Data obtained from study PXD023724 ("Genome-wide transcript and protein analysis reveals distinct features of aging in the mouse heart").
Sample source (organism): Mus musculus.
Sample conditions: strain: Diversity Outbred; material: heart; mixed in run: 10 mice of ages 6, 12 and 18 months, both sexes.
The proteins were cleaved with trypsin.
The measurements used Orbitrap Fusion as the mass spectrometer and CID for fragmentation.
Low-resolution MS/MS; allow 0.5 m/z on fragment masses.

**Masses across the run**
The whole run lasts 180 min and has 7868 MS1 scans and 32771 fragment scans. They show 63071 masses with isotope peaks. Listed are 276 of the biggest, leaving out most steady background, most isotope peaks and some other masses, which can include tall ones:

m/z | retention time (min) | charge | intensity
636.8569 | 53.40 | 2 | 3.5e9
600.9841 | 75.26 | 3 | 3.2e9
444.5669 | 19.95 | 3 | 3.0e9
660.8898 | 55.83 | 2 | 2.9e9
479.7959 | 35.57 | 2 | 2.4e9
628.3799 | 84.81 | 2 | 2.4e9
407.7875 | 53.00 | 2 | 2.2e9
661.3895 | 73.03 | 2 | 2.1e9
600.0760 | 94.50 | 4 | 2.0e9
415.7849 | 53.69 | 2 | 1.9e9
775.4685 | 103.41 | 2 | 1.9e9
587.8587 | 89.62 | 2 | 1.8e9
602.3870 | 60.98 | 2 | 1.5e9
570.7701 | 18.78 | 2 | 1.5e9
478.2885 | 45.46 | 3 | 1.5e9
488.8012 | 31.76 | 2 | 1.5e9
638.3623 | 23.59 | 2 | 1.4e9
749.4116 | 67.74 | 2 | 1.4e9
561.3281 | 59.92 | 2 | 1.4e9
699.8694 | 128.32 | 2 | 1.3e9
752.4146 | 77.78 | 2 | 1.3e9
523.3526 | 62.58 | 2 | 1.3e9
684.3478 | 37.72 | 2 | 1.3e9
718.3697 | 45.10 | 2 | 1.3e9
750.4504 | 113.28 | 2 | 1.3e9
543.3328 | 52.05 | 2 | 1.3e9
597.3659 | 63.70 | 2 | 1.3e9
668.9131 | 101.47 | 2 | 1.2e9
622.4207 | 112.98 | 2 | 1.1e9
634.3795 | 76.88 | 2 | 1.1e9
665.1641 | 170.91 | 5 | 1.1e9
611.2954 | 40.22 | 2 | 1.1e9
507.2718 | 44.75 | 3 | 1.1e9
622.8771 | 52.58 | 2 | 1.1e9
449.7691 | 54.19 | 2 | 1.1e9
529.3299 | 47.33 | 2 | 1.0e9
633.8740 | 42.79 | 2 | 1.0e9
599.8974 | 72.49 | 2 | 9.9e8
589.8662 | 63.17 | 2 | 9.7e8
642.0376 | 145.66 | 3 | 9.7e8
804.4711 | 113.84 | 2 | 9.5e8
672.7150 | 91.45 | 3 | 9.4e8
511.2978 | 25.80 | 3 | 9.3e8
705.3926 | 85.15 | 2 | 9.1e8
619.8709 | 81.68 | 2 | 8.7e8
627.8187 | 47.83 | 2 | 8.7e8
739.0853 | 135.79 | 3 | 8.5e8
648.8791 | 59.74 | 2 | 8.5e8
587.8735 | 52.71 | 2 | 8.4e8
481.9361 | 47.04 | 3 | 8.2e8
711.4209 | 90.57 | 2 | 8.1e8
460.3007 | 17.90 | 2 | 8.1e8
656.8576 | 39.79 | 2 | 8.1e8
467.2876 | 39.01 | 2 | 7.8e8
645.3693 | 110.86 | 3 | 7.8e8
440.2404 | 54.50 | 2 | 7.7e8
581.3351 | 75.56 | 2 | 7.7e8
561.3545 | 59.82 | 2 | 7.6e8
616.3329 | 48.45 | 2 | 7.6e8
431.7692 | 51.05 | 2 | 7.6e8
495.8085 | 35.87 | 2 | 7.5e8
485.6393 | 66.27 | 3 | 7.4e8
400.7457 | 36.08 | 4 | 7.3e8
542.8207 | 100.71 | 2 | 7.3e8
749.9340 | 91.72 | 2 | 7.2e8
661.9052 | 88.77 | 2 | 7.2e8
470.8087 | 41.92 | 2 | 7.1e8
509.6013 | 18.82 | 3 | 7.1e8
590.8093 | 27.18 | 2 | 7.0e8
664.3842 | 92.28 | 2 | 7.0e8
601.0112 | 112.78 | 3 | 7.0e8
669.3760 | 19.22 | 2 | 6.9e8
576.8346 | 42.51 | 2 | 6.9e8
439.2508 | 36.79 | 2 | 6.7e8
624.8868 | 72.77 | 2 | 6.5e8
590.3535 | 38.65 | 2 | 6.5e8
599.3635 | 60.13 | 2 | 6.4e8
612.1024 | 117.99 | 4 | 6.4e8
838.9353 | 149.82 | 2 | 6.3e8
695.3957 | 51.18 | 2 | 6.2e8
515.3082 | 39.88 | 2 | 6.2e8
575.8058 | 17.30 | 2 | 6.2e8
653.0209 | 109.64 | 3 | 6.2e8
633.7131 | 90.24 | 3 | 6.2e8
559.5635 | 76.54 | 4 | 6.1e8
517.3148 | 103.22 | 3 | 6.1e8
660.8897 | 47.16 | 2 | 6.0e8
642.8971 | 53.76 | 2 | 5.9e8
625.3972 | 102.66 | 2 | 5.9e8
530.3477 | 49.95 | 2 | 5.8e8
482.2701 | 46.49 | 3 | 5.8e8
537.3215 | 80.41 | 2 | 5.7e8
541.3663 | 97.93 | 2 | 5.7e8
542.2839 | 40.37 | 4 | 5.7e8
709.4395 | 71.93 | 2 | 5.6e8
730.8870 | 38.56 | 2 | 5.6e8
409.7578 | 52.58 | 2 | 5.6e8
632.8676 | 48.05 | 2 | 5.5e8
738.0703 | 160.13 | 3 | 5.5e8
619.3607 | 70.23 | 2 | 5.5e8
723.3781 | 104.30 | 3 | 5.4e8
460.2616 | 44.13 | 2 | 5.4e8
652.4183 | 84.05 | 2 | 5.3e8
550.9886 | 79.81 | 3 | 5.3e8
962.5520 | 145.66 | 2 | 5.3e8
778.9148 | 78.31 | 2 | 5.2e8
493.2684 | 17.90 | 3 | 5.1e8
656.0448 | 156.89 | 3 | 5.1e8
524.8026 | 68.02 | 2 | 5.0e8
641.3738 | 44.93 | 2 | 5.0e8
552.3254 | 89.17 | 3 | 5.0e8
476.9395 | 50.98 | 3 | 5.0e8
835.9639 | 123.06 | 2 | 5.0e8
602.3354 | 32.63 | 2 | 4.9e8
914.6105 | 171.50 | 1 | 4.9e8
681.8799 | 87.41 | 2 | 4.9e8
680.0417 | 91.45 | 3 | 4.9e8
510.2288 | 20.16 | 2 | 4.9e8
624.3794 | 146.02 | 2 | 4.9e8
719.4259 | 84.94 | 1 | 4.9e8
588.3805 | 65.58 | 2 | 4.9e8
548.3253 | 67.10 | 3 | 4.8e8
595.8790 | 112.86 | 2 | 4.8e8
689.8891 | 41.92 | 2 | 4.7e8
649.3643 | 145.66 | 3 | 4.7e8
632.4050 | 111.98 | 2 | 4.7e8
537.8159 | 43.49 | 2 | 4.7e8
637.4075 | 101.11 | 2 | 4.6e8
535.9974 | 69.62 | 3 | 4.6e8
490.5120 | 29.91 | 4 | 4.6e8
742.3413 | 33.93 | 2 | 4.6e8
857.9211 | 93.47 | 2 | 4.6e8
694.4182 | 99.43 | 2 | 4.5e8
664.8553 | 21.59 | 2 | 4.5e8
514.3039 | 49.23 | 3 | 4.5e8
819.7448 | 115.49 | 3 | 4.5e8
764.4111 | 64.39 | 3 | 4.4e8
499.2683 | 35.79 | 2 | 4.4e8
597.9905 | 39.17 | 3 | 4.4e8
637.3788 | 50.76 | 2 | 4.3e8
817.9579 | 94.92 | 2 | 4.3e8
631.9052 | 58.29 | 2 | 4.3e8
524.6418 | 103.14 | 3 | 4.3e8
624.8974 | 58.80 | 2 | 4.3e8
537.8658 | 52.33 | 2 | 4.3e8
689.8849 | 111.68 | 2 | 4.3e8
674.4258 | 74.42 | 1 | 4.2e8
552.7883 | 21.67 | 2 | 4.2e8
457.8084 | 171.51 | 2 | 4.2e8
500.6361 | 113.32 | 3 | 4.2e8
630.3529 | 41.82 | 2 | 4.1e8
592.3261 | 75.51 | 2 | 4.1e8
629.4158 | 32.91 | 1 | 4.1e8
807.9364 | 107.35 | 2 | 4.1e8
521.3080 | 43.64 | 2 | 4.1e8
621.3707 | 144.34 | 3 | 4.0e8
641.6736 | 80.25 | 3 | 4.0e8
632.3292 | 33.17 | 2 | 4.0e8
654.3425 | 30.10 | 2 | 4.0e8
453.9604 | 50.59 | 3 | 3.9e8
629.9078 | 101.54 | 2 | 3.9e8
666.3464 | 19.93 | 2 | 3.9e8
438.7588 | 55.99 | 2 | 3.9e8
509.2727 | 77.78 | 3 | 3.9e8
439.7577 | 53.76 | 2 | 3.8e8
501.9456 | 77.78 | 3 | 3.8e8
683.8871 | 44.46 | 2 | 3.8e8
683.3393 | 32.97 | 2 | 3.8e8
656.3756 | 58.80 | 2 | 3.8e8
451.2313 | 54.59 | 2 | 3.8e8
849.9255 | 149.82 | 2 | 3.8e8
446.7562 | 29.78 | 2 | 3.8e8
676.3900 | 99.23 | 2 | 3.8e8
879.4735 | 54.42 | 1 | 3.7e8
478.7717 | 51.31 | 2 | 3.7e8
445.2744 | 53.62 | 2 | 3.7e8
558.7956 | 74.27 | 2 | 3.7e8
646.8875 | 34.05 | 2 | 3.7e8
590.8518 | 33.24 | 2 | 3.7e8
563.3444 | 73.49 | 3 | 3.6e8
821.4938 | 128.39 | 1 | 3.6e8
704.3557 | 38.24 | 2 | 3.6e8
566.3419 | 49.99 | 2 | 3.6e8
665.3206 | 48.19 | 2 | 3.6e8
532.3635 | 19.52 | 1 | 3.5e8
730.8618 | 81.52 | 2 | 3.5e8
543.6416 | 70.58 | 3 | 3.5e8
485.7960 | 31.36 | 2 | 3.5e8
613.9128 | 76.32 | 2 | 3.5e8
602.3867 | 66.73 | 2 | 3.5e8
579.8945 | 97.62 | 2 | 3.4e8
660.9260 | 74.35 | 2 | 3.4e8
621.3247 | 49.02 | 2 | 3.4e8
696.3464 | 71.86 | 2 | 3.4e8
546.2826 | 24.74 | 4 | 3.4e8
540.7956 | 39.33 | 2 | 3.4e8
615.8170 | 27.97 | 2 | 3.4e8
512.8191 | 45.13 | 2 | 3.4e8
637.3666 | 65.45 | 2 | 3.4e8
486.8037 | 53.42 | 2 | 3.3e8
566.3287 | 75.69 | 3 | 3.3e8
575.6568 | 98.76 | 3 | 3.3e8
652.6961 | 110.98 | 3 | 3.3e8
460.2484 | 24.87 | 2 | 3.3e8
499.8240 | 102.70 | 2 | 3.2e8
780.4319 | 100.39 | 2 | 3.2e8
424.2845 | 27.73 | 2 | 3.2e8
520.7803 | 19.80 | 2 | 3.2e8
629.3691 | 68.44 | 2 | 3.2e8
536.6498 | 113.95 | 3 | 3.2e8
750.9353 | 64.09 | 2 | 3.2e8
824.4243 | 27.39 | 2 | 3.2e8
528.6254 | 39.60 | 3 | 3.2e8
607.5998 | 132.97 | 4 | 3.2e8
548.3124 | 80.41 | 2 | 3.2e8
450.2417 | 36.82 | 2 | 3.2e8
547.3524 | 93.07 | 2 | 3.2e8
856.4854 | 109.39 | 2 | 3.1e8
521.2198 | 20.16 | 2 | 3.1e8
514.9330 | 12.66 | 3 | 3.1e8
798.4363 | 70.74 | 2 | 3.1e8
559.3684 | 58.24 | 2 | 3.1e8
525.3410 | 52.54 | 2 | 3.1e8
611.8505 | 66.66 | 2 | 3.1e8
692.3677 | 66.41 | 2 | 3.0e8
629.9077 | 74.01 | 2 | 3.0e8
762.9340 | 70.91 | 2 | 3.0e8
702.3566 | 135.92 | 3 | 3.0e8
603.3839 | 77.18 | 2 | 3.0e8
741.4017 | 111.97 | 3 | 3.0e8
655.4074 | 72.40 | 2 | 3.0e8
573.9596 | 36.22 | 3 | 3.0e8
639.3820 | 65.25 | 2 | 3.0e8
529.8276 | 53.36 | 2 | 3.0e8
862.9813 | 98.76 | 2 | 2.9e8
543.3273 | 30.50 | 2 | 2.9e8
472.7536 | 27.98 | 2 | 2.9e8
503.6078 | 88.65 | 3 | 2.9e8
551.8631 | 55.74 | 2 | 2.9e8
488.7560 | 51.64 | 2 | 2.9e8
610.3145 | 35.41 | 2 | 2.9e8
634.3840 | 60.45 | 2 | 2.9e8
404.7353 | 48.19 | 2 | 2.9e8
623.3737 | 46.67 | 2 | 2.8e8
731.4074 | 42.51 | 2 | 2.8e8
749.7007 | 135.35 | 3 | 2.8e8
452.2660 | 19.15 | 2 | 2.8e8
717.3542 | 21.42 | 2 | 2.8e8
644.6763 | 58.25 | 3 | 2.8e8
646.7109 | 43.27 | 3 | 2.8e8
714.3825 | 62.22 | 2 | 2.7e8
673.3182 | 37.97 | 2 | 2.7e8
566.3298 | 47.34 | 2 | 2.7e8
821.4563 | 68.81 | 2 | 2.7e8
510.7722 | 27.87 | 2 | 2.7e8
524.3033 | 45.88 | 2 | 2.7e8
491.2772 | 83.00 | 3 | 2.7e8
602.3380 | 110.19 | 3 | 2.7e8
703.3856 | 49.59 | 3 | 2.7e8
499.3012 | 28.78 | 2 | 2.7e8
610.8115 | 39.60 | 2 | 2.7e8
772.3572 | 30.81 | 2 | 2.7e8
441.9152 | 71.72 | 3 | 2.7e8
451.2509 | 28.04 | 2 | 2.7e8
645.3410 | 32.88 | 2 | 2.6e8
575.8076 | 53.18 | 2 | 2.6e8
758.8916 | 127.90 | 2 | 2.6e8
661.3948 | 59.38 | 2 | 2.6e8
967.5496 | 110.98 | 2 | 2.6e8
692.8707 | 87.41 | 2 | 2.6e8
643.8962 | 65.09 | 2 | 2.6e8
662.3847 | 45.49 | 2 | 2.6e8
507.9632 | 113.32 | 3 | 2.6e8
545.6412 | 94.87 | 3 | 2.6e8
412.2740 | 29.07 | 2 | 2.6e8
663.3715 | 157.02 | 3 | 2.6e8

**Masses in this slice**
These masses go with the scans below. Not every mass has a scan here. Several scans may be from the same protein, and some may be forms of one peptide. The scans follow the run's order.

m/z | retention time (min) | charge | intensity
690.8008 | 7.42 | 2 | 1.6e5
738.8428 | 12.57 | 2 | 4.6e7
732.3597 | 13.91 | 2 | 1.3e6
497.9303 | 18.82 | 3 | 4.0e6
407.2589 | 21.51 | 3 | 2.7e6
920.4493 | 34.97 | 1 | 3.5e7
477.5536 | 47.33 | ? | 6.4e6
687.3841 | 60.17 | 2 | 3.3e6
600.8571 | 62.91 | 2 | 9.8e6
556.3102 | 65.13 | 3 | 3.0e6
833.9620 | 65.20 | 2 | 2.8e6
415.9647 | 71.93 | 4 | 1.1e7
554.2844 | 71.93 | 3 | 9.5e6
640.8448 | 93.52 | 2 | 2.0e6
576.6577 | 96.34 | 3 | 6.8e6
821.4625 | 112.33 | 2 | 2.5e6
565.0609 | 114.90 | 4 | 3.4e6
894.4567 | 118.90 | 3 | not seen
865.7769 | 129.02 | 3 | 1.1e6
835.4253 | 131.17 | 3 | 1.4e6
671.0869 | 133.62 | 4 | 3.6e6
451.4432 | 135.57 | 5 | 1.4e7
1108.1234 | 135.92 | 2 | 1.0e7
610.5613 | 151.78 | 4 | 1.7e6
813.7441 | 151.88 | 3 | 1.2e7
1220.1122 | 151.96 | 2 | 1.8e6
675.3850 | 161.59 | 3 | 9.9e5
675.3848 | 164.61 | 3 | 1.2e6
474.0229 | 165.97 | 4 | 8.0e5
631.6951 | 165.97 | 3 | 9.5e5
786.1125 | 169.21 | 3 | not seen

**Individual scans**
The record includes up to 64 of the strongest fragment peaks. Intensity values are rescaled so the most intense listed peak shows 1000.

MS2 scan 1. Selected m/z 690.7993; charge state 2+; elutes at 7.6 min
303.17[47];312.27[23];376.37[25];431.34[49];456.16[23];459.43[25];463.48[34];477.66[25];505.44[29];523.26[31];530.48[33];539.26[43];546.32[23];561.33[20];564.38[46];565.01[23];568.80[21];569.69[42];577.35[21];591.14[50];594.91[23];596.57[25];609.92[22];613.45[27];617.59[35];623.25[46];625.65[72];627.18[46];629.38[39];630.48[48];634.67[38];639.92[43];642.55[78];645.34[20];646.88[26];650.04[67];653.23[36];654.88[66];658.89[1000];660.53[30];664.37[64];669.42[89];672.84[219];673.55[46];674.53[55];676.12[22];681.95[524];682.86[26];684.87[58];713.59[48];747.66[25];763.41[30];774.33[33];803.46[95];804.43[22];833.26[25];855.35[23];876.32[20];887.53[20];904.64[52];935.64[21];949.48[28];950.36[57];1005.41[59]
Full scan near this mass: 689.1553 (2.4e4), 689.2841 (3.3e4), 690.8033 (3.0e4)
Fragment assignments:
  376.37 y1
  505.44 y2
  539.26 b4
  642.55 y3
  681.95 p-18(2+)
  713.59 y4
  876.32 b7
  1005.41 b8
Candidates, best first:
1) (+42.01)-M(+15.99)M(+15.99)DSEAHEK(+229.16) (99%)
Source protein: Mitochondrial nicotinamide adenine dinucleotide transporter SLC25A51 (Slc25a51, Q5HZI9)

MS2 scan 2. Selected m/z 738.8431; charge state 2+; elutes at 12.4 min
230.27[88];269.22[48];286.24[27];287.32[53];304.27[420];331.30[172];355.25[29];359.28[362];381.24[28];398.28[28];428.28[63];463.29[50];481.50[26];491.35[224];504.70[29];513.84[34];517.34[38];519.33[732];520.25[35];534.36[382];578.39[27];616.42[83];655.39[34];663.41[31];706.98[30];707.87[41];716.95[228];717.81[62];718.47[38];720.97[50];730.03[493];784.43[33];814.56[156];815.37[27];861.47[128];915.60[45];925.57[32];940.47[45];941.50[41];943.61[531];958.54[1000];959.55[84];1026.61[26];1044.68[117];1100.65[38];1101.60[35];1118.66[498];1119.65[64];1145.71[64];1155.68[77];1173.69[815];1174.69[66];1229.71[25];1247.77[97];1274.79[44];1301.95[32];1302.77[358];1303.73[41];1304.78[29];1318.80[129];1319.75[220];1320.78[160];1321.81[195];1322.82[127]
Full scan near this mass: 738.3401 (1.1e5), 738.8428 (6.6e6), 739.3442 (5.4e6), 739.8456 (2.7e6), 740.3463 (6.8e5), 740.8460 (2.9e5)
Fragment assignments:
  286.24 y2-18
  287.32 y2-17
  304.27 y2
  331.30 a1
  359.28 b1
  491.35 a2
  517.34 y4-17
  519.33 b2
  520.25 b2 iso1
  534.36 y4
  616.42 b3
  663.41 y5
  730.03 p-18(2+)
  814.56 b5
  815.37 b5 iso1
  861.47 y7
  915.60 a6
  925.57 b6-18
  940.47 y8-18
  943.61 b6
  958.54 y8
  959.55 y8 iso1
  1026.61 b7-18
  1044.68 b7
  1100.65 y9-18
  1118.66 y9
  1119.65 y9 iso1
  1145.71 a8
  1155.68 b8-18
  1173.69 b8
  1174.69 b8 iso1
  1302.77 b9
  1303.73 b9 iso1
Candidates, best first:
1) (+229.16)-EC(+57.02)PPTETEER (99%)
Source protein: Malonyl-CoA decarboxylase, mitochondrial (Mlycd, Q99J39)

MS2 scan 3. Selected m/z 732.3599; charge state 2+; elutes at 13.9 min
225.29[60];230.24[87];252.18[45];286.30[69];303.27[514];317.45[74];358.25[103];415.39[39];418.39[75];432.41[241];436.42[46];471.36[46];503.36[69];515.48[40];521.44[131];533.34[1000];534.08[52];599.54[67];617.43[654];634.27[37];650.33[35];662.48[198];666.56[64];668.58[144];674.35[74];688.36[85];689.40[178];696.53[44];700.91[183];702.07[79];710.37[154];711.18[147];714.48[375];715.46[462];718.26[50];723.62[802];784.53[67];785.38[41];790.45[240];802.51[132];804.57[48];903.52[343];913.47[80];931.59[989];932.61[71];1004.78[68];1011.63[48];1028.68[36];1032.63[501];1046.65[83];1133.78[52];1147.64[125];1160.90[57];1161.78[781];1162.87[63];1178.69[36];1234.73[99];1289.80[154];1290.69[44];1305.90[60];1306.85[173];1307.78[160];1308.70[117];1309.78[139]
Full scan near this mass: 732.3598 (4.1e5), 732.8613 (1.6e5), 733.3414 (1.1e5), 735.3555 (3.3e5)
Fragment assignments:
  286.30 y2-17
  303.27 y2
  317.45 b1
  415.39 y3-17
  418.39 b2
  432.41 y3
  533.34 b3
  662.48 b4
  674.35 y5
  723.62 p-18(2+)
  784.53 y6-18
  785.38 y6-18 iso1
  790.45 b5
  802.51 y6
  903.52 b6
  913.47 y7-18
  931.59 y7
  932.61 y7 iso1
  1028.68 y8-18
  1032.63 b7
  1046.65 y8
  1147.64 y9
  1161.78 b8
  1162.87 b8 iso1
  1289.80 b9
  1290.69 b9 iso1
Candidates, best first:
1) (+229.16)-STDEQLEEQR (99%)
Source protein: Potassium channel tetramerisation domain containing 17 (Kctd17, E0CYQ0)

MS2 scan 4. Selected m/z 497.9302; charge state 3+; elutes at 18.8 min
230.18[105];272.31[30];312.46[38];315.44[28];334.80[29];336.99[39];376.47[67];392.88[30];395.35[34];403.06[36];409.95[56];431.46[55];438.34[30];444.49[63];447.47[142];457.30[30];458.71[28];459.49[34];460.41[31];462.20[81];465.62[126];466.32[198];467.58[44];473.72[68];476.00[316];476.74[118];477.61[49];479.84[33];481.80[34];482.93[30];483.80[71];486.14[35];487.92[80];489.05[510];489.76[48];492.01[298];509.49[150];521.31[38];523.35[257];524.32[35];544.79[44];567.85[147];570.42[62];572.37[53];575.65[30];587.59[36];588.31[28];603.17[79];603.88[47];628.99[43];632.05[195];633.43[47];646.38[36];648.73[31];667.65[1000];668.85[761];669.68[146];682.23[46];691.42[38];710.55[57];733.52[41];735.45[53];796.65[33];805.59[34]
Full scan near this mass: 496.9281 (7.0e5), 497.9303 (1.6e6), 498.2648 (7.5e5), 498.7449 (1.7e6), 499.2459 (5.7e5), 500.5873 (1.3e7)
Fragment assignments:
  447.47 y2
  489.05 y7(2+)
  492.01 p-18(3+)
  523.35 b8(2+)
Candidates, best first:
1) (+229.16)-SQAASYGEAK(+229.16), carrying a sodium ion in place of a proton (+21.982 Da) at an undetermined site (90%)
Source protein: Myomesin 2 (Myom2, Q14BI5)

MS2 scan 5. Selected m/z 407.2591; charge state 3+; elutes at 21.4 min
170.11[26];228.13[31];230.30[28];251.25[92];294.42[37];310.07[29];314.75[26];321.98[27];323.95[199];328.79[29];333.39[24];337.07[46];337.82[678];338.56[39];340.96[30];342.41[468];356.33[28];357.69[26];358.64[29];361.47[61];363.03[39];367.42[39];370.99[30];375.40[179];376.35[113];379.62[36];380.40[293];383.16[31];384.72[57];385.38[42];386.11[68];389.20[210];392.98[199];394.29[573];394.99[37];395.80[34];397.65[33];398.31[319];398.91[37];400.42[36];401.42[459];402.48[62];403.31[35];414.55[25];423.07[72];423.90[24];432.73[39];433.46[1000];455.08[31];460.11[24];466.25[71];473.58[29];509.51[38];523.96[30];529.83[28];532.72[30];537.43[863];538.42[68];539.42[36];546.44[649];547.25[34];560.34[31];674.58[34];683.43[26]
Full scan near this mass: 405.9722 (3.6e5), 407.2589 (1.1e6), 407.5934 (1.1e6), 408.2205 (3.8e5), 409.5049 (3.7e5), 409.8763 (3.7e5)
Fragment assignments:
  337.82 b4(2+)
  342.41 y4(2+)
  394.29 b5(2+)
  400.42 b2
  401.42 p-18(3+)
  433.46 y2
  537.43 b3
  538.42 b3 iso1
  546.44 y3
  547.25 y3 iso1
  674.58 b4
  683.43 y4
Candidates, best first:
1) (+229.16)-LGHHLGK(+229.16) (95%)
Source protein: Hemoglobin subunit beta-1 (Hbb-b1, P02088) (or a close relative)

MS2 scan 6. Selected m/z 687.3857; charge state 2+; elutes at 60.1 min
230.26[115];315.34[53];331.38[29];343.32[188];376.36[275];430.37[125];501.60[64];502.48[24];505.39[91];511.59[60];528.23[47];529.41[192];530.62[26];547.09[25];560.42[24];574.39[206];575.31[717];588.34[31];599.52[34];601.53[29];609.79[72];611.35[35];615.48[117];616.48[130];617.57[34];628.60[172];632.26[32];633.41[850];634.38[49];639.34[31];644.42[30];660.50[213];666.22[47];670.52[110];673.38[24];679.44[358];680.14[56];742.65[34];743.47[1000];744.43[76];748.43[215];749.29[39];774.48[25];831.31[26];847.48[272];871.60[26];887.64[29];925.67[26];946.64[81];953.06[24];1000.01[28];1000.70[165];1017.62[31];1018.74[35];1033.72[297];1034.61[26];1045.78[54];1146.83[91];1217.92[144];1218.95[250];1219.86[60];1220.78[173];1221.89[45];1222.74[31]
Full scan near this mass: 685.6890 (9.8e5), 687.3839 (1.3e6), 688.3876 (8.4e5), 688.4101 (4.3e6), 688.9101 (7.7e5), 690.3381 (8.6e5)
Fragment assignments: nothing assigned
Candidates, best first: none found

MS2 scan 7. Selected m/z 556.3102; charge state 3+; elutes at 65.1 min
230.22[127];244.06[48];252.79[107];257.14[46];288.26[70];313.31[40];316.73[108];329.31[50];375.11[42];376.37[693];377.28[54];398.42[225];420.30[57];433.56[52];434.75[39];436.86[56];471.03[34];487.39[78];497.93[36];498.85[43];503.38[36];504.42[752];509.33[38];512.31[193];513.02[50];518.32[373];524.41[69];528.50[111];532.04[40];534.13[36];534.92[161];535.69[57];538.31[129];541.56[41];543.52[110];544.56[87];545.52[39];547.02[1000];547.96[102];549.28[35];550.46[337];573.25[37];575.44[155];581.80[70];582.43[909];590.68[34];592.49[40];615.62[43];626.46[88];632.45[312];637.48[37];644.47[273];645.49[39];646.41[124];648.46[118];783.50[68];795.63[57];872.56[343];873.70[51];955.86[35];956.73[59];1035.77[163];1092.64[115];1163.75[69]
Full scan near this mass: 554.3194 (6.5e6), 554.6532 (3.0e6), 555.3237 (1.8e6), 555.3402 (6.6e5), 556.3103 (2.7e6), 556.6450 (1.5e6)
Fragment assignments:
  252.79 y2(2+)
  288.26 y3(2+)
  316.73 y4(2+)
  376.37 y1
  377.28 y1 iso1
  398.42 y5(2+)
  436.86 b6(2+)
  487.39 y2-17
  504.42 y2
  509.33 b7-18(2+)
  512.31 y7(2+)
  518.32 b7(2+)
  543.52 b3
  547.02 b8(2+)
  550.46 p-18(3+)
  575.44 y3
  582.43 b9(2+)
  626.46 b4-18
  632.45 y4
  637.48 b10-18(2+)
  644.47 b4
  645.49 b4 iso1
  646.41 b10(2+)
  795.63 y5
  872.56 b6
  873.70 b6 iso1
  1092.64 b8
  1163.75 b9
Candidates, best first:
1) (+229.16)-AEITPMYGAQK(+229.16) (99%)
Source protein: Growth hormone-inducible transmembrane protein (Ghitm, Q91VC9)

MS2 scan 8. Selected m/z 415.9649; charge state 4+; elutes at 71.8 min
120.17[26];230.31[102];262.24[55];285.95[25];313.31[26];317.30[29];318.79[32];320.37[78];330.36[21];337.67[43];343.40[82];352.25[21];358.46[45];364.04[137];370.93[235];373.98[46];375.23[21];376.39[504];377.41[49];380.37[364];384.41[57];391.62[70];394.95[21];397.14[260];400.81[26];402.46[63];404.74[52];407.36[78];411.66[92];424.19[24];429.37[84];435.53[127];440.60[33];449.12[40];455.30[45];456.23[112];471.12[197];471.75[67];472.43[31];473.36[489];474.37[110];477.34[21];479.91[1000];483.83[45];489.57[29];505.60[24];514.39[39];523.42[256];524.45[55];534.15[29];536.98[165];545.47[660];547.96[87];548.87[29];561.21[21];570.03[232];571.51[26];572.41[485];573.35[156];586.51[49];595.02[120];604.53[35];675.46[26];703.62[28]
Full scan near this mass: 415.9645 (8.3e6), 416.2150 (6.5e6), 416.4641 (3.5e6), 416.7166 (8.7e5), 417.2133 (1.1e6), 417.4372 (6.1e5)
Fragment assignments:
  120.17 Imm-F
  343.40 b5-18(2+)
  376.39 y1
  377.41 y1 iso1
  402.46 b2
  411.66 p-18(4+)
  473.36 b3
  474.37 b3 iso1
  479.91 y6(2+)
  523.42 y2
  524.45 y2 iso1
  545.47 y7(2+)
  570.03 b9(2+)
  572.41 b4
  573.35 b4 iso1
  595.02 y8(2+)
Candidates, best first:
1) (+229.16)-ATAVMPDGQFK(+229.16) with a calcium ion in place of two protons (+37.947 Da); the site is not settled (90%)
Source protein: Peroxiredoxin-1 (Prdx1, P35700)

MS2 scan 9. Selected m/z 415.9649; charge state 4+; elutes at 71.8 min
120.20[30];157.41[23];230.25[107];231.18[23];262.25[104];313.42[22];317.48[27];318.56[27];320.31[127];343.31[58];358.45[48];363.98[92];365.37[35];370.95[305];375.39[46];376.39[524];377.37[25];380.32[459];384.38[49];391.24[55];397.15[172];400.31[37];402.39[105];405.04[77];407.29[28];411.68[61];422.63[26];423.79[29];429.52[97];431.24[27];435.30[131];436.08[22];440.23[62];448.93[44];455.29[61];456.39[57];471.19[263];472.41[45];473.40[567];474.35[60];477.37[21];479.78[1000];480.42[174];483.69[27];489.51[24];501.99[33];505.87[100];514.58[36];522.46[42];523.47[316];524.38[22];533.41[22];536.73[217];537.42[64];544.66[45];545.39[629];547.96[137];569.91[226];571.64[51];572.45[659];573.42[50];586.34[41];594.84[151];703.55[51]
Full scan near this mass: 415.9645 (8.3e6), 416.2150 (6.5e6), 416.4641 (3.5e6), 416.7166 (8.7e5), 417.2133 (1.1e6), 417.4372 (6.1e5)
The same precursor as scan 8 and at about the same time. The peaks in common include that scan's b3, b4, b9(2+), y1, y2, y6(2+), y7(2+) and y8(2+).
Fragment assignments:
  120.20 Imm-F
  262.25 y2(2+)
  376.39 y1
  377.37 y1 iso1
  384.38 b2-18
  402.39 b2
  473.40 b3
  474.35 b3 iso1
  479.78 y6(2+)
  505.87 b8(2+)
  523.47 y2
  524.38 y2 iso1
  545.39 y7(2+)
  569.91 b9(2+)
  572.45 b4
  573.42 b4 iso1
  594.84 y8(2+)
  703.55 b5
Candidates, best first:
1) (+229.16)-ATAVMPDGQFK(+229.16) and a calcium ion in place of two protons (+37.947 Da), position not fixed by the fragments (90%)
Source protein: Peroxiredoxin-1 (Prdx1, P35700)

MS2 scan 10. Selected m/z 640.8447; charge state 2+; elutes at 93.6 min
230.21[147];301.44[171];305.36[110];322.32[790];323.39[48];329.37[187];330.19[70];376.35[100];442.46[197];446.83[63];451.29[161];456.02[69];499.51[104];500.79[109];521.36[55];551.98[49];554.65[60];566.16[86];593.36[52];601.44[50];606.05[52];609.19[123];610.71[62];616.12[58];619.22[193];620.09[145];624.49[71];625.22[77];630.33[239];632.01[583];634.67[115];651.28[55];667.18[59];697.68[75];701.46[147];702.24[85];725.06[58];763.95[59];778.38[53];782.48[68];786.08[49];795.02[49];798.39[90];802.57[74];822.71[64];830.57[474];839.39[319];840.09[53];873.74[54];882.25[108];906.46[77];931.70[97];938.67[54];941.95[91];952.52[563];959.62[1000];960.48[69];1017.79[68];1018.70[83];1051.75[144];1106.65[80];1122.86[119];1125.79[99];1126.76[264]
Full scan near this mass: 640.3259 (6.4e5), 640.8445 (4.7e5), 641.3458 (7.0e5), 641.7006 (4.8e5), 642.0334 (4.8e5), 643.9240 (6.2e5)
Fragment assignments:
  301.44 a1
  322.32 y2
  329.37 b1
  442.46 b2
  451.29 y3
  499.51 b3
  630.33 b4
  632.01 p-18(2+)
  701.46 b5
  782.48 y6
  802.57 a6
  830.57 b6
  839.39 y7
  952.52 y8
  959.62 b7
  960.48 b7 iso1
  1106.65 b8
Candidates, best first:
1) (+229.16)-VLGMAEEFR (99%)
Source protein: Hydroxysteroid dehydrogenase-like protein 2 (Hsdl2, Q2TPA8)

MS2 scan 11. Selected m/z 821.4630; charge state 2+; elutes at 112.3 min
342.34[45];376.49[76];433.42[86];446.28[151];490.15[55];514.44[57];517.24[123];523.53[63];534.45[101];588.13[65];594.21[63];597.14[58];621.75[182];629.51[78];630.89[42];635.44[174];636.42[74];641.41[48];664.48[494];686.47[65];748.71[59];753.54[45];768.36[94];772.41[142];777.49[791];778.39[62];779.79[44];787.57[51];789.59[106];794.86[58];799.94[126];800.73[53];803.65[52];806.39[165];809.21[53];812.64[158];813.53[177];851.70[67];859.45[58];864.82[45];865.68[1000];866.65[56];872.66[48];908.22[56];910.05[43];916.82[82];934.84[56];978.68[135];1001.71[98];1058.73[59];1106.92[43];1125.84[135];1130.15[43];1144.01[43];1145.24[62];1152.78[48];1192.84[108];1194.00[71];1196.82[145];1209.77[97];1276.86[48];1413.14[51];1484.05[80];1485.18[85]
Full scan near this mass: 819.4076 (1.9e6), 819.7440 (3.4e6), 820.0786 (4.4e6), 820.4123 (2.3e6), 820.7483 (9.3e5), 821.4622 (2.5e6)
Fragment assignments:
  376.49 y1
  433.42 y2
  446.28 b2
  490.15 y7(2+)
  517.24 b3
  534.45 y3
  621.75 y4
  664.48 b4
  768.36 y5
  777.49 b5
  778.39 b5 iso1
  812.64 p-18(2+)
  865.68 y6
  866.65 y6 iso1
  978.68 y7
  1125.84 y8
  1196.82 y9
  1209.77 b9
Candidates, best first:
1) (+229.16)-SEAFLPFSTGK(+229.16) (99%)
Source protein: Cytochrome P450 (Cyp2b13, A6H6J2)

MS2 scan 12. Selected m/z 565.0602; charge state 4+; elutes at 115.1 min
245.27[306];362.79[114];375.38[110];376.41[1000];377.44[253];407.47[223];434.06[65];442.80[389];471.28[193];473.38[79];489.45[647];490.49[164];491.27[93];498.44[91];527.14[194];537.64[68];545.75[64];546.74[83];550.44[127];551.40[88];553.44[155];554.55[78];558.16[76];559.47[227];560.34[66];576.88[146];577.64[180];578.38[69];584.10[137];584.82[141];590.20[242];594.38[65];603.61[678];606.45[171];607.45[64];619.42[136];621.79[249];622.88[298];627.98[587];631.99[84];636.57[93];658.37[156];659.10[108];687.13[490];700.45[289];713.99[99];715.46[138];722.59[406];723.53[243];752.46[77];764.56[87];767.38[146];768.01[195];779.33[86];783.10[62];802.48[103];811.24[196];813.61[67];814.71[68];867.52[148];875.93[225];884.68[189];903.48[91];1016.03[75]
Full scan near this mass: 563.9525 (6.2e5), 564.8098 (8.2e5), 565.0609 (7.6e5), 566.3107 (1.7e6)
Fragment assignments:
  245.27 y2(2+)
  376.41 y1
  377.44 y1 iso1
  442.80 b6(2+)
  489.45 y2
  490.49 y2 iso1
  576.88 y9(2+)
  594.38 b9-18(2+)
  603.61 b9(2+)
  622.88 b10-18(2+)
  631.99 b10(2+)
  636.57 y3
  658.37 y10(2+)
  687.13 y11(2+)
  700.45 b4
  722.59 y12(2+)
  723.53 y4
  767.38 b13(2+)
  779.33 y13(2+)
  811.24 b14(2+)
  813.61 b5
  867.52 b6-17
  884.68 b15(2+) or b6
Candidates, best first:
1) (+229.16)-VNQELAGYTGGDVSFIK(+229.16) selected as M+1 (99%)
Source protein: Sorting and assembly machinery component 50 homolog (Samm50, Q8BGH2)

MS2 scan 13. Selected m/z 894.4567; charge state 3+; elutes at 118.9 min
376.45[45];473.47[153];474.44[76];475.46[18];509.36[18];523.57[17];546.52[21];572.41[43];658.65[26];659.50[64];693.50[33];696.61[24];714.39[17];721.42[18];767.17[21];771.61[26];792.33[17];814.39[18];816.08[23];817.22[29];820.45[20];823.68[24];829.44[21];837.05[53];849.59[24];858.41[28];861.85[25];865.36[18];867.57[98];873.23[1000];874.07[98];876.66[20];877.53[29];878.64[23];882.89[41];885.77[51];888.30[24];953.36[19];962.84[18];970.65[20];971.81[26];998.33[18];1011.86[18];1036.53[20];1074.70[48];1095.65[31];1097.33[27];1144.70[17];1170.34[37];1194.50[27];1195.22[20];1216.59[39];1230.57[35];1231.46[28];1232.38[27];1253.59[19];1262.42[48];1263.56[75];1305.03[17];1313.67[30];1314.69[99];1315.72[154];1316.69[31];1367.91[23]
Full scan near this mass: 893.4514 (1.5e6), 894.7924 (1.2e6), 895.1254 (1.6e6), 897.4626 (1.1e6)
Fragment assignments:
  473.47 a3
  546.52 y3
  659.50 y4
  858.41 y14(2+)
  1170.34 y20(2+)
  1314.69 y10
Candidates, best first:
1) (+229.16)-LTGSYNTMVGNNEGSM(+15.99)VLGLK(+229.16) with a sodium ion in place of a proton (+21.982 Da); the site is not settled (40%)
Source protein: Sorting and assembly machinery component 50 homolog (Samm50, Q8BGH2), if the peptide is right

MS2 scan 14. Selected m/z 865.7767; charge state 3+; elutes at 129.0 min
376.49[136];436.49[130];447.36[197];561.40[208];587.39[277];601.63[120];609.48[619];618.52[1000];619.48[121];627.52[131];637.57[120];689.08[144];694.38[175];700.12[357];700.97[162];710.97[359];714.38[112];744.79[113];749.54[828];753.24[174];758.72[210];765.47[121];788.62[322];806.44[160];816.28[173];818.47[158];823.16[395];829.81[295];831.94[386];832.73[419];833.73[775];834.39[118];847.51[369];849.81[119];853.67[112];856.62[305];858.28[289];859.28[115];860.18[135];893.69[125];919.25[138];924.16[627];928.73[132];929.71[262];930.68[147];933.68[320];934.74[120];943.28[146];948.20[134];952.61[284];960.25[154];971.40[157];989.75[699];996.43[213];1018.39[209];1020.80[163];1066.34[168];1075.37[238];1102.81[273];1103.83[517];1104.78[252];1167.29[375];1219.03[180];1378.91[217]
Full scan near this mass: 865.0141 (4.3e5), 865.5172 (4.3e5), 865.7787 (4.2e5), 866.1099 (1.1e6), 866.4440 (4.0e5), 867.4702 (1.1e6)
Fragment assignments:
  376.49 y1
  447.36 y2
  561.40 y3
  609.48 b8(2+)
  618.52 y4
  619.48 y4 iso1
  749.54 y5
  753.24 b11(2+)
  788.62 b12(2+)
  823.16 b13-18(2+)
  831.94 b13(2+)
  849.81 y15(2+)
  860.18 p-18(3+)
  924.16 b15(2+)
  933.68 y7
  934.74 y7 iso1
  989.75 b16(2+)
  1018.39 b17(2+)
  1020.80 y8
  1066.34 b18-18(2+)
  1075.37 b18(2+)
  1102.81 b7
  1378.91 y12
Candidates, best first:
1) (+229.16)-RYFDSFGDLSSASAIMGNAK(+229.16) (99%)
Source protein: Hemoglobin subunit beta-1 (Hbb-b1, P02088) (or a close relative)

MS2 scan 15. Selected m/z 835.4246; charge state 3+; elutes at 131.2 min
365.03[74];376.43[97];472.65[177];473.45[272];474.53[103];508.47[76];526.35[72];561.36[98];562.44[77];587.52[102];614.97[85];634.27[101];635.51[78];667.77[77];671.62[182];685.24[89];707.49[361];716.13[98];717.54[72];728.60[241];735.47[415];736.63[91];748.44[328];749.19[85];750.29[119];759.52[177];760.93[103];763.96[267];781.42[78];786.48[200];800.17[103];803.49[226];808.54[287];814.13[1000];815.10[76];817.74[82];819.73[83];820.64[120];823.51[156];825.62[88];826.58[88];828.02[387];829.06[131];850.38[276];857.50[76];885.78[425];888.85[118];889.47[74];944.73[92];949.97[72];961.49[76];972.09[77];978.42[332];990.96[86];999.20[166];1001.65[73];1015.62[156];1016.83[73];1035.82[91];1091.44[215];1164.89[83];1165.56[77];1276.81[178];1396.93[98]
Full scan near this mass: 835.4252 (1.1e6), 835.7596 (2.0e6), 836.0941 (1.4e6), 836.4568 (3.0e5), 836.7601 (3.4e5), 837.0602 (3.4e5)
Fragment assignments:
  614.97 y10(2+)
  634.27 b4
  707.49 b11(2+)
  735.47 y6
  736.63 y6 iso1
  748.44 b5
  763.96 b12(2+)
  828.02 b13(2+)
  850.38 y7
  885.78 b14(2+)
  949.97 b16(2+)
  961.49 y8-17
  978.42 y8
  999.20 b17(2+)
  1015.62 b8
  1091.44 y9
  1165.56 b19(2+)
  1276.81 b10
Candidates, best first:
1) (+229.16)-GYALNPVANFHLQN(+0.98)GAVM(+15.99)WR (98%)
Source protein: Malonyl-CoA decarboxylase, mitochondrial (Mlycd, Q99J39)

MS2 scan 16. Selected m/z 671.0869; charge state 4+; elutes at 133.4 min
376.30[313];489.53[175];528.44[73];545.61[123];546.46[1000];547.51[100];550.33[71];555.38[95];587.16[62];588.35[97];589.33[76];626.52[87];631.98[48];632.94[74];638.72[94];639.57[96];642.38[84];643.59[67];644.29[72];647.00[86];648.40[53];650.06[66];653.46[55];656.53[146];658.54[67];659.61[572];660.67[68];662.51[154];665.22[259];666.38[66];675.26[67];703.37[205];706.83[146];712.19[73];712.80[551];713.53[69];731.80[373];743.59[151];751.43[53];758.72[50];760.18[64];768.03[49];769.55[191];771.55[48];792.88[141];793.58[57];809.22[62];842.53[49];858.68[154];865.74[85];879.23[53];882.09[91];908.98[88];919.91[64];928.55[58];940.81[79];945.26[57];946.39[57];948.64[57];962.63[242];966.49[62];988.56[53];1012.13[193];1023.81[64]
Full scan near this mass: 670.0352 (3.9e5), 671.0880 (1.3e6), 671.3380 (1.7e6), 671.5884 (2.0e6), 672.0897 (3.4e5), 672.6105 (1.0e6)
Fragment assignments:
  376.30 y1
  489.53 y2
  528.44 y3-18
  546.46 y3
  547.51 y3 iso1
  588.35 b4
  659.61 y4
  660.67 y4 iso1
  743.59 y12(2+)
  751.43 b5
  758.72 y5
  792.88 y13(2+)
  858.68 y14(2+)
  908.98 y15(2+)
  948.64 b7-18
  962.63 b16(2+)
  966.49 b7
  1012.13 b17(2+)
Candidates, best first:
1) (+229.16)-LTGSYNTMVGNNEGSMVLGLK(+229.16) plus a calcium ion in place of two protons (+37.947 Da), site not determined (90%)
Source protein: Sorting and assembly machinery component 50 homolog (Samm50, Q8BGH2)

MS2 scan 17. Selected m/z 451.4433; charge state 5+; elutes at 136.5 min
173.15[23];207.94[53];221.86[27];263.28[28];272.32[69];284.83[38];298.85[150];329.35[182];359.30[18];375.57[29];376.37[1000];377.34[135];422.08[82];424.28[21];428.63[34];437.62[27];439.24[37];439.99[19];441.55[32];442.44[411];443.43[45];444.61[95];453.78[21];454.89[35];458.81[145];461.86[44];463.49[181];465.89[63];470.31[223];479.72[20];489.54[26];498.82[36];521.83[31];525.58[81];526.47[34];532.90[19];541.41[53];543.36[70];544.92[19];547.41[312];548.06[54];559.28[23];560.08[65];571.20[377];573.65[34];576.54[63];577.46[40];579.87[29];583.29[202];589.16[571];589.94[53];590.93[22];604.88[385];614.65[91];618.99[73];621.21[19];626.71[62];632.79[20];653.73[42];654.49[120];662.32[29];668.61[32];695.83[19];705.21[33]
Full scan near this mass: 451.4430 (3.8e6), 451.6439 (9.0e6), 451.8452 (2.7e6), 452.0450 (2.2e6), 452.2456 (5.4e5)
Fragment assignments:
  329.35 b1
  376.37 y1
  377.34 y1 iso1
  422.08 y9(3+) or y5(2+)
  442.44 b2
  443.43 b2 iso1
  489.54 y2
  547.41 y12(3+) or y7(2+)
  571.20 y13(3+)
  576.54 y3
  604.88 y14(3+)
  614.65 b4
Candidates, best first:
1) (+229.16)-VITAFNDGLNHLDSLK(+229.16) plus a calcium ion in place of two protons (+37.947 Da), site not determined (90%)
Source protein: Hemoglobin subunit beta-1 (Hbb-b1, P02088) (or a close relative)

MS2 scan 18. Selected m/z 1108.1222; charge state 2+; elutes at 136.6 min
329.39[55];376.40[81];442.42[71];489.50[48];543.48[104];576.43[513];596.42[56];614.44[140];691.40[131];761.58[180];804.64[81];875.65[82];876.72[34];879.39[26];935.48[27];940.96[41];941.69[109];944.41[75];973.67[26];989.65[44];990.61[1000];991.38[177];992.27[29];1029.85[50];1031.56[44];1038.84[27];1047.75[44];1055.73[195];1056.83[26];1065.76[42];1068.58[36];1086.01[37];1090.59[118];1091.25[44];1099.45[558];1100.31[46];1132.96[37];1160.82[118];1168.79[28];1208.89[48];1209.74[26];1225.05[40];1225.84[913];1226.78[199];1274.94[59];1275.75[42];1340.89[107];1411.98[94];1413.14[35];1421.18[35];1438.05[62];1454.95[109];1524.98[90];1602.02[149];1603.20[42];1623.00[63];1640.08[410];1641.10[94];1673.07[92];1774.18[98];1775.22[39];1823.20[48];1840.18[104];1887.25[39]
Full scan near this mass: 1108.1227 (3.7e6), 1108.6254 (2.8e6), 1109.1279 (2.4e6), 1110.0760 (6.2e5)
Compared with scan 17, the neutral mass is about 37.95 Da lighter. The peaks in common include scan 17's b1, b2, b4, y1, y2 and y3.
Fragment assignments:
  329.39 b1
  376.40 y1
  442.42 b2
  489.50 y2
  543.48 b3
  576.43 y3
  596.42 b4-18
  614.44 b4
  691.40 y4
  761.58 b5
  804.64 y5
  875.65 b6
  876.72 b6 iso1
  941.69 y6
  973.67 b7-17
  990.61 b7
  1038.84 y7-17
  1047.75 b8
  1055.73 y7
  1056.83 y7 iso1
  1099.45 p-18(2+)
  1160.82 b9
  1168.79 y8
  1208.89 y9-17
  1209.74 y9-17 iso1
  1225.84 y9
  1226.78 y9 iso1
  1274.94 b10
  1275.75 b10 iso1
  1340.89 y10
  1411.98 b11
  1413.14 b11 iso1
  1454.95 y11
  1524.98 b12
  1602.02 y12
  1603.20 y12 iso1
  1623.00 b13-17
  1640.08 b13
  1641.10 b13 iso1
  1673.07 y13
  1774.18 y14
  1775.22 y14 iso1
  1823.20 b15-17
  1840.18 b15
  1887.25 y15
Candidates, best first:
1) (+229.16)-VITAFNDGLNHLDSLK(+229.16) (99%)
Source protein: Hemoglobin subunit beta-1 (Hbb-b1, P02088) (or a close relative)

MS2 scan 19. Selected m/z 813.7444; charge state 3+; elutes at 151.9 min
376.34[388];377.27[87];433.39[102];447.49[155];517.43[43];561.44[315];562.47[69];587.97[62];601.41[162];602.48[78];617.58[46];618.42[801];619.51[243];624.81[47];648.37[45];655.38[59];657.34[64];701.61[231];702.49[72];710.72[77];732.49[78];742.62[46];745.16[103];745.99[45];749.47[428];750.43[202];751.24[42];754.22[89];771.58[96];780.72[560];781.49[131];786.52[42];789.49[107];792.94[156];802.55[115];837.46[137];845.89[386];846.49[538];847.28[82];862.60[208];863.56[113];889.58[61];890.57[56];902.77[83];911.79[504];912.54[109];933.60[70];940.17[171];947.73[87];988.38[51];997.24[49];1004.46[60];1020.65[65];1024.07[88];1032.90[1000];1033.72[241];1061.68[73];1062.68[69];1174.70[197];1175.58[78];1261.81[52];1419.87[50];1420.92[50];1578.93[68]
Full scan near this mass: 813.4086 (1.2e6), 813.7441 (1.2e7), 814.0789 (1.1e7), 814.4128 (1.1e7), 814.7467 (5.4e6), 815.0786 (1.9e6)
Relative to scan 14, the neutral mass is about 156.10 Da lighter. The peaks in common include that scan's y1, y2, y3, y4, y5, y7 and y8. Moved by the same mass, divided by the ion's charge: scan 14's b13(2+) to 754.22 (b12(2+) here), b15(2+) to 845.89 (b14(2+) here), b16(2+) to 911.79 (b15(2+) here), b17(2+) to 940.17 (b16(2+) here), b18(2+) to 997.24 (b17(2+) here).
Fragment assignments:
  376.34 y1
  377.27 y1 iso1
  447.49 y2
  561.44 y3
  562.47 y3 iso1
  601.41 y4-17
  602.48 y4-17 iso1
  618.42 y4
  619.51 y4 iso1
  655.38 b3
  701.61 b11-18(2+)
  732.49 y5-17
  745.16 b12-18(2+)
  749.47 y5
  750.43 y5 iso1
  754.22 b12(2+)
  780.72 b13-18(2+)
  789.49 b13(2+)
  845.89 b14(2+)
  862.60 y6
  863.56 y6 iso1
  889.58 b5
  902.77 b15-18(2+)
  911.79 b15(2+)
  933.60 y7
  940.17 b16(2+)
  997.24 b17(2+)
  1020.65 y8
  1024.07 y18(2+)
  1032.90 b18(2+)
  1061.68 b7
  1174.70 b8
  1175.58 b8 iso1
  1261.81 b9
  1419.87 b11
  1420.92 b11 iso1
Candidates, best first:
1) (+229.16)-YFDSFGDLSSASAIMGNAK(+229.16) (99%)
Source protein: Hemoglobin subunit beta-1 (Hbb-b1, P02088) (or a close relative)

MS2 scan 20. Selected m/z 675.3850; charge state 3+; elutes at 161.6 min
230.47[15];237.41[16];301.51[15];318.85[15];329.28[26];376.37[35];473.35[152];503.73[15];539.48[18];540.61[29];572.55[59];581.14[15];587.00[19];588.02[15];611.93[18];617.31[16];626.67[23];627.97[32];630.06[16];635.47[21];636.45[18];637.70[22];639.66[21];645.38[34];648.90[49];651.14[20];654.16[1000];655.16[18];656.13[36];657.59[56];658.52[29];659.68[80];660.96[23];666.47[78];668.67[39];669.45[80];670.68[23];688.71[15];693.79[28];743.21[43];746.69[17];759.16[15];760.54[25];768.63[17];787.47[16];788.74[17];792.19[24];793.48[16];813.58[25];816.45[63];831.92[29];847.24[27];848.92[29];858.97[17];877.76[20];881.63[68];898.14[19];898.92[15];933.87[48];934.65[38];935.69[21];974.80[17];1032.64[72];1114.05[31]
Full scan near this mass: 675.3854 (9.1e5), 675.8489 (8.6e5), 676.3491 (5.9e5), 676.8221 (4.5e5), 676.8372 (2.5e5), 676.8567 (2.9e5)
Fragment assignments: nothing assigned
Candidates, best first: unassigned

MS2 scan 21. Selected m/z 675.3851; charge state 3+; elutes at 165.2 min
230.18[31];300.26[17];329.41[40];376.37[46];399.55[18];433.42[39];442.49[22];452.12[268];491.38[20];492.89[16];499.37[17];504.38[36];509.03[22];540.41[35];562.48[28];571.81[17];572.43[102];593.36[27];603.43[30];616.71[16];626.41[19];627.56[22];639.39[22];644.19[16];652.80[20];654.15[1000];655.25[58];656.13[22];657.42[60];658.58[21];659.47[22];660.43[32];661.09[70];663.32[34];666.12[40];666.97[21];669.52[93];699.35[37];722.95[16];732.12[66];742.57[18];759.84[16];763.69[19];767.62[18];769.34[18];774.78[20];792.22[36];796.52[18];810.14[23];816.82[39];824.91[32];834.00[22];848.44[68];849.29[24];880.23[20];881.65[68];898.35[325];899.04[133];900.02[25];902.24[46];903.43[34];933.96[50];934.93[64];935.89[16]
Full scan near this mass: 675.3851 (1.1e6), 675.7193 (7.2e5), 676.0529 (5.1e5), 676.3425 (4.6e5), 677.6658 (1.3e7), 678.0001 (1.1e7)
Fragment assignments:
  329.41 b1
  376.37 y1
  433.42 y2
  442.49 b2
  452.12 b7(2+)
  562.48 y3
  792.22 y13(2+)
Candidates, best first:
1) (+229.16)-VIGGLPDVVTIM(+15.99)EGK(+229.16), carrying a sodium ion in place of a proton (+21.982 Da) at an undetermined site (40%)
Source protein: Myomesin 2 (Myom2, Q14BI5), if the peptide is right

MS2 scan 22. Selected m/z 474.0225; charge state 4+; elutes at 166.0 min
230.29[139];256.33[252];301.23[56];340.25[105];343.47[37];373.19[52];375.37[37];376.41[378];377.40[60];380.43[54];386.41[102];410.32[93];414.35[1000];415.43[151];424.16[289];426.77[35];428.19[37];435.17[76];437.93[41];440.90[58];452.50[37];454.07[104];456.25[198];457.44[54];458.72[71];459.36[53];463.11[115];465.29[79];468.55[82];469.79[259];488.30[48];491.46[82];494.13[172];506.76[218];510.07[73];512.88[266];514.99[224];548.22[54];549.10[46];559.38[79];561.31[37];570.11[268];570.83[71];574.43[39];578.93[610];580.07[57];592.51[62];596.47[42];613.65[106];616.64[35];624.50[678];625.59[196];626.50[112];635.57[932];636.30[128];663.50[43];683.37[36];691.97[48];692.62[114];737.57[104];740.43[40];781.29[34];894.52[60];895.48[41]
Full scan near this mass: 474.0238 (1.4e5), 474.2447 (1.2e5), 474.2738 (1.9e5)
Fragment assignments:
  301.23 b1
  376.41 y1
  377.40 y1 iso1
  386.41 a2
  414.35 b2
  415.43 b2 iso1
  469.79 p-18(4+)
  578.93 y9(2+)
  624.50 b4
  625.59 b4 iso1
  635.57 y10(2+)
  737.57 b5
  740.43 y12(2+)
Candidates, best first:
1) (+229.16)-ALIPLALEGTDVGK(+229.16), carrying a calcium ion in place of two protons (+37.947 Da) at an undetermined site (85%)
Source protein: Protein unc-45 homolog B (Unc45b, Q8CGY6)

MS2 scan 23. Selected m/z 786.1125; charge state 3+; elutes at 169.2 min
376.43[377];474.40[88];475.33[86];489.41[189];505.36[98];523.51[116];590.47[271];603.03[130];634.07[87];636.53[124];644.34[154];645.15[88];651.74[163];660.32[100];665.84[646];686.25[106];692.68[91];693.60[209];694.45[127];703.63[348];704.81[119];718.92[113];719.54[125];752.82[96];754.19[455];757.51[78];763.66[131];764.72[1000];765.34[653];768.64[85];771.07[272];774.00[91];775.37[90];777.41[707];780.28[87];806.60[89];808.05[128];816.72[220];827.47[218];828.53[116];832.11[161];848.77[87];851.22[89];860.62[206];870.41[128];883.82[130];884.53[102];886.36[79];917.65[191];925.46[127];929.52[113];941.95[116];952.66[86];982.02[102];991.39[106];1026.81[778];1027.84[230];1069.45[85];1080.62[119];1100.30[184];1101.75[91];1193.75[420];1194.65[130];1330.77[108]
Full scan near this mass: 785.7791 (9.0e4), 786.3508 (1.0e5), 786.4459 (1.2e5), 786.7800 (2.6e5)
Fragment assignments:
  376.43 y1
  474.40 b2
  489.41 y2
  590.47 y3
  665.84 b8(2+)
  703.63 y4
  704.81 y4 iso1
  771.07 b10(2+)
  780.28 p-18(3+)
  816.72 y5
  827.47 b11(2+)
  952.66 b5
  991.39 b14(2+)
  1026.81 y7
  1027.84 y7 iso1
  1080.62 b6
  1193.75 b7
  1194.65 b7 iso1
  1330.77 b8
Candidates, best first:
1) (+229.16)-EDWYEQLHPLILTLK(+229.16) (99%)
Source protein: Type II inositol 3,4-bisphosphate 4-phosphatase (Inpp4b, Q6P1Y8)

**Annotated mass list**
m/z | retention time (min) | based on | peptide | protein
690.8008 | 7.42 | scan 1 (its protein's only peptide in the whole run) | (+42.01)-M(+15.99)M(+15.99)DSEAHEK(+229.16) | Slc25a51 (rests on one peptide)
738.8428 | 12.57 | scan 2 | (+229.16)-EC(+57.02)PPTETEER | Mlycd
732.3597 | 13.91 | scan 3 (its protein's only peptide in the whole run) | (+229.16)-STDEQLEEQR | Kctd17 (rests on one peptide)
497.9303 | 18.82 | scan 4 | (+229.16)-SQAASYGEAK(+229.16) + a sodium ion in place of a proton (+21.982 Da) (site open) | Myom2
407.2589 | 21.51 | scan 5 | (+229.16)-LGHHLGK(+229.16) | Hbb-b1 (or a close relative)
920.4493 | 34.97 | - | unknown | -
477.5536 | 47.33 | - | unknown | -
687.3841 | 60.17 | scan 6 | unknown | -
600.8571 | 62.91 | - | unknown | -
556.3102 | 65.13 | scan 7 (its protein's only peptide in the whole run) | (+229.16)-AEITPMYGAQK(+229.16) | Ghitm (rests on one peptide)
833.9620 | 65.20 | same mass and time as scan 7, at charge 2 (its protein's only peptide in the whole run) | (+229.16)-AEITPMYGAQK(+229.16) | Ghitm (rests on one peptide)
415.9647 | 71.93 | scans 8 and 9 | (+229.16)-ATAVMPDGQFK(+229.16) with a calcium ion in place of two protons (+37.947 Da) (unlocalised) | Prdx1
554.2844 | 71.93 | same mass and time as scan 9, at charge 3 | (+229.16)-ATAVMPDGQFK(+229.16) plus a calcium ion in place of two protons (+37.947 Da), site not determined | Prdx1
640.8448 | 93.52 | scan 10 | (+229.16)-VLGMAEEFR | Hsdl2
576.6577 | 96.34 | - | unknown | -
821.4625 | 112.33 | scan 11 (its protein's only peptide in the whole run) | (+229.16)-SEAFLPFSTGK(+229.16) | Cyp2b13 (rests on one peptide)
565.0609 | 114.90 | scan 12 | (+229.16)-VNQELAGYTGGDVSFIK(+229.16) selected as M+1 | Samm50
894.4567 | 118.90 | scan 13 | (+229.16)-LTGSYNTMVGNNEGSM(+15.99)VLGLK(+229.16) and a sodium ion in place of a proton (+21.982 Da), position not fixed by the fragments (only a guess) | Samm50, if the peptide is right
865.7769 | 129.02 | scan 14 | (+229.16)-RYFDSFGDLSSASAIMGNAK(+229.16) | Hbb-b1 (or a close relative)
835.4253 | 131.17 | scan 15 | (+229.16)-GYALNPVANFHLQN(+0.98)GAVM(+15.99)WR | Mlycd
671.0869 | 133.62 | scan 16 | (+229.16)-LTGSYNTMVGNNEGSMVLGLK(+229.16) and a calcium ion in place of two protons (+37.947 Da), position not fixed by the fragments | Samm50
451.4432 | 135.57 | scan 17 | (+229.16)-VITAFNDGLNHLDSLK(+229.16) with a calcium ion in place of two protons (+37.947 Da) (unlocalised) | Hbb-b1 (or a close relative)
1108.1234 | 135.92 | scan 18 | (+229.16)-VITAFNDGLNHLDSLK(+229.16) | Hbb-b1 (or a close relative)
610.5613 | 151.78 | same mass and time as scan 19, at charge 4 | (+229.16)-YFDSFGDLSSASAIMGNAK(+229.16) | Hbb-b1 (or a close relative)
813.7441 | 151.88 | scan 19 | (+229.16)-YFDSFGDLSSASAIMGNAK(+229.16) | Hbb-b1 (or a close relative)
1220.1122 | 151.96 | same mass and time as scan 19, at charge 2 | (+229.16)-YFDSFGDLSSASAIMGNAK(+229.16) | Hbb-b1 (or a close relative)
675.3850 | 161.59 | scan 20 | unknown | -
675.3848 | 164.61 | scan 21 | (+229.16)-VIGGLPDVVTIM(+15.99)EGK(+229.16) with a sodium ion in place of a proton (+21.982 Da); the site is not settled (only a guess) | Myom2, if the peptide is right
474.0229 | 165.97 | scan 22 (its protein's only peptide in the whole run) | (+229.16)-ALIPLALEGTDVGK(+229.16) plus a calcium ion in place of two protons (+37.947 Da), site not determined | Unc45b (rests on one peptide)
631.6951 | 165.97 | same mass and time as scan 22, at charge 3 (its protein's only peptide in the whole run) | (+229.16)-ALIPLALEGTDVGK(+229.16) + a calcium ion in place of two protons (+37.947 Da) (site open) | Unc45b (rests on one peptide)
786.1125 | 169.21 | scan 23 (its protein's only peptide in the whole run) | (+229.16)-EDWYEQLHPLILTLK(+229.16) | Inpp4b (rests on one peptide)

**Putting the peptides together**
- Scans 2 and 15: 2 peptides of Malonyl-CoA decarboxylase, mitochondrial (Mlycd, Q99J39). These scans cover residues 270-279 and 412-431 of its 492 residues.
- Scans 5, 14, 17, 18 and 19: 4 peptides of Hemoglobin subunit beta-1 (Hbb-b1, P02088). These scans cover residues 41-60, 68-83 and 115-121 of its 147 residues. 1 of the peptides could also come from a close relative.
- Scans 12 and 16: 2 peptides of Sorting and assembly machinery component 50 homolog (Samm50, Q8BGH2). These scans cover residues 128-148 and 281-297 of its 469 residues. Scan 13 may belong here too.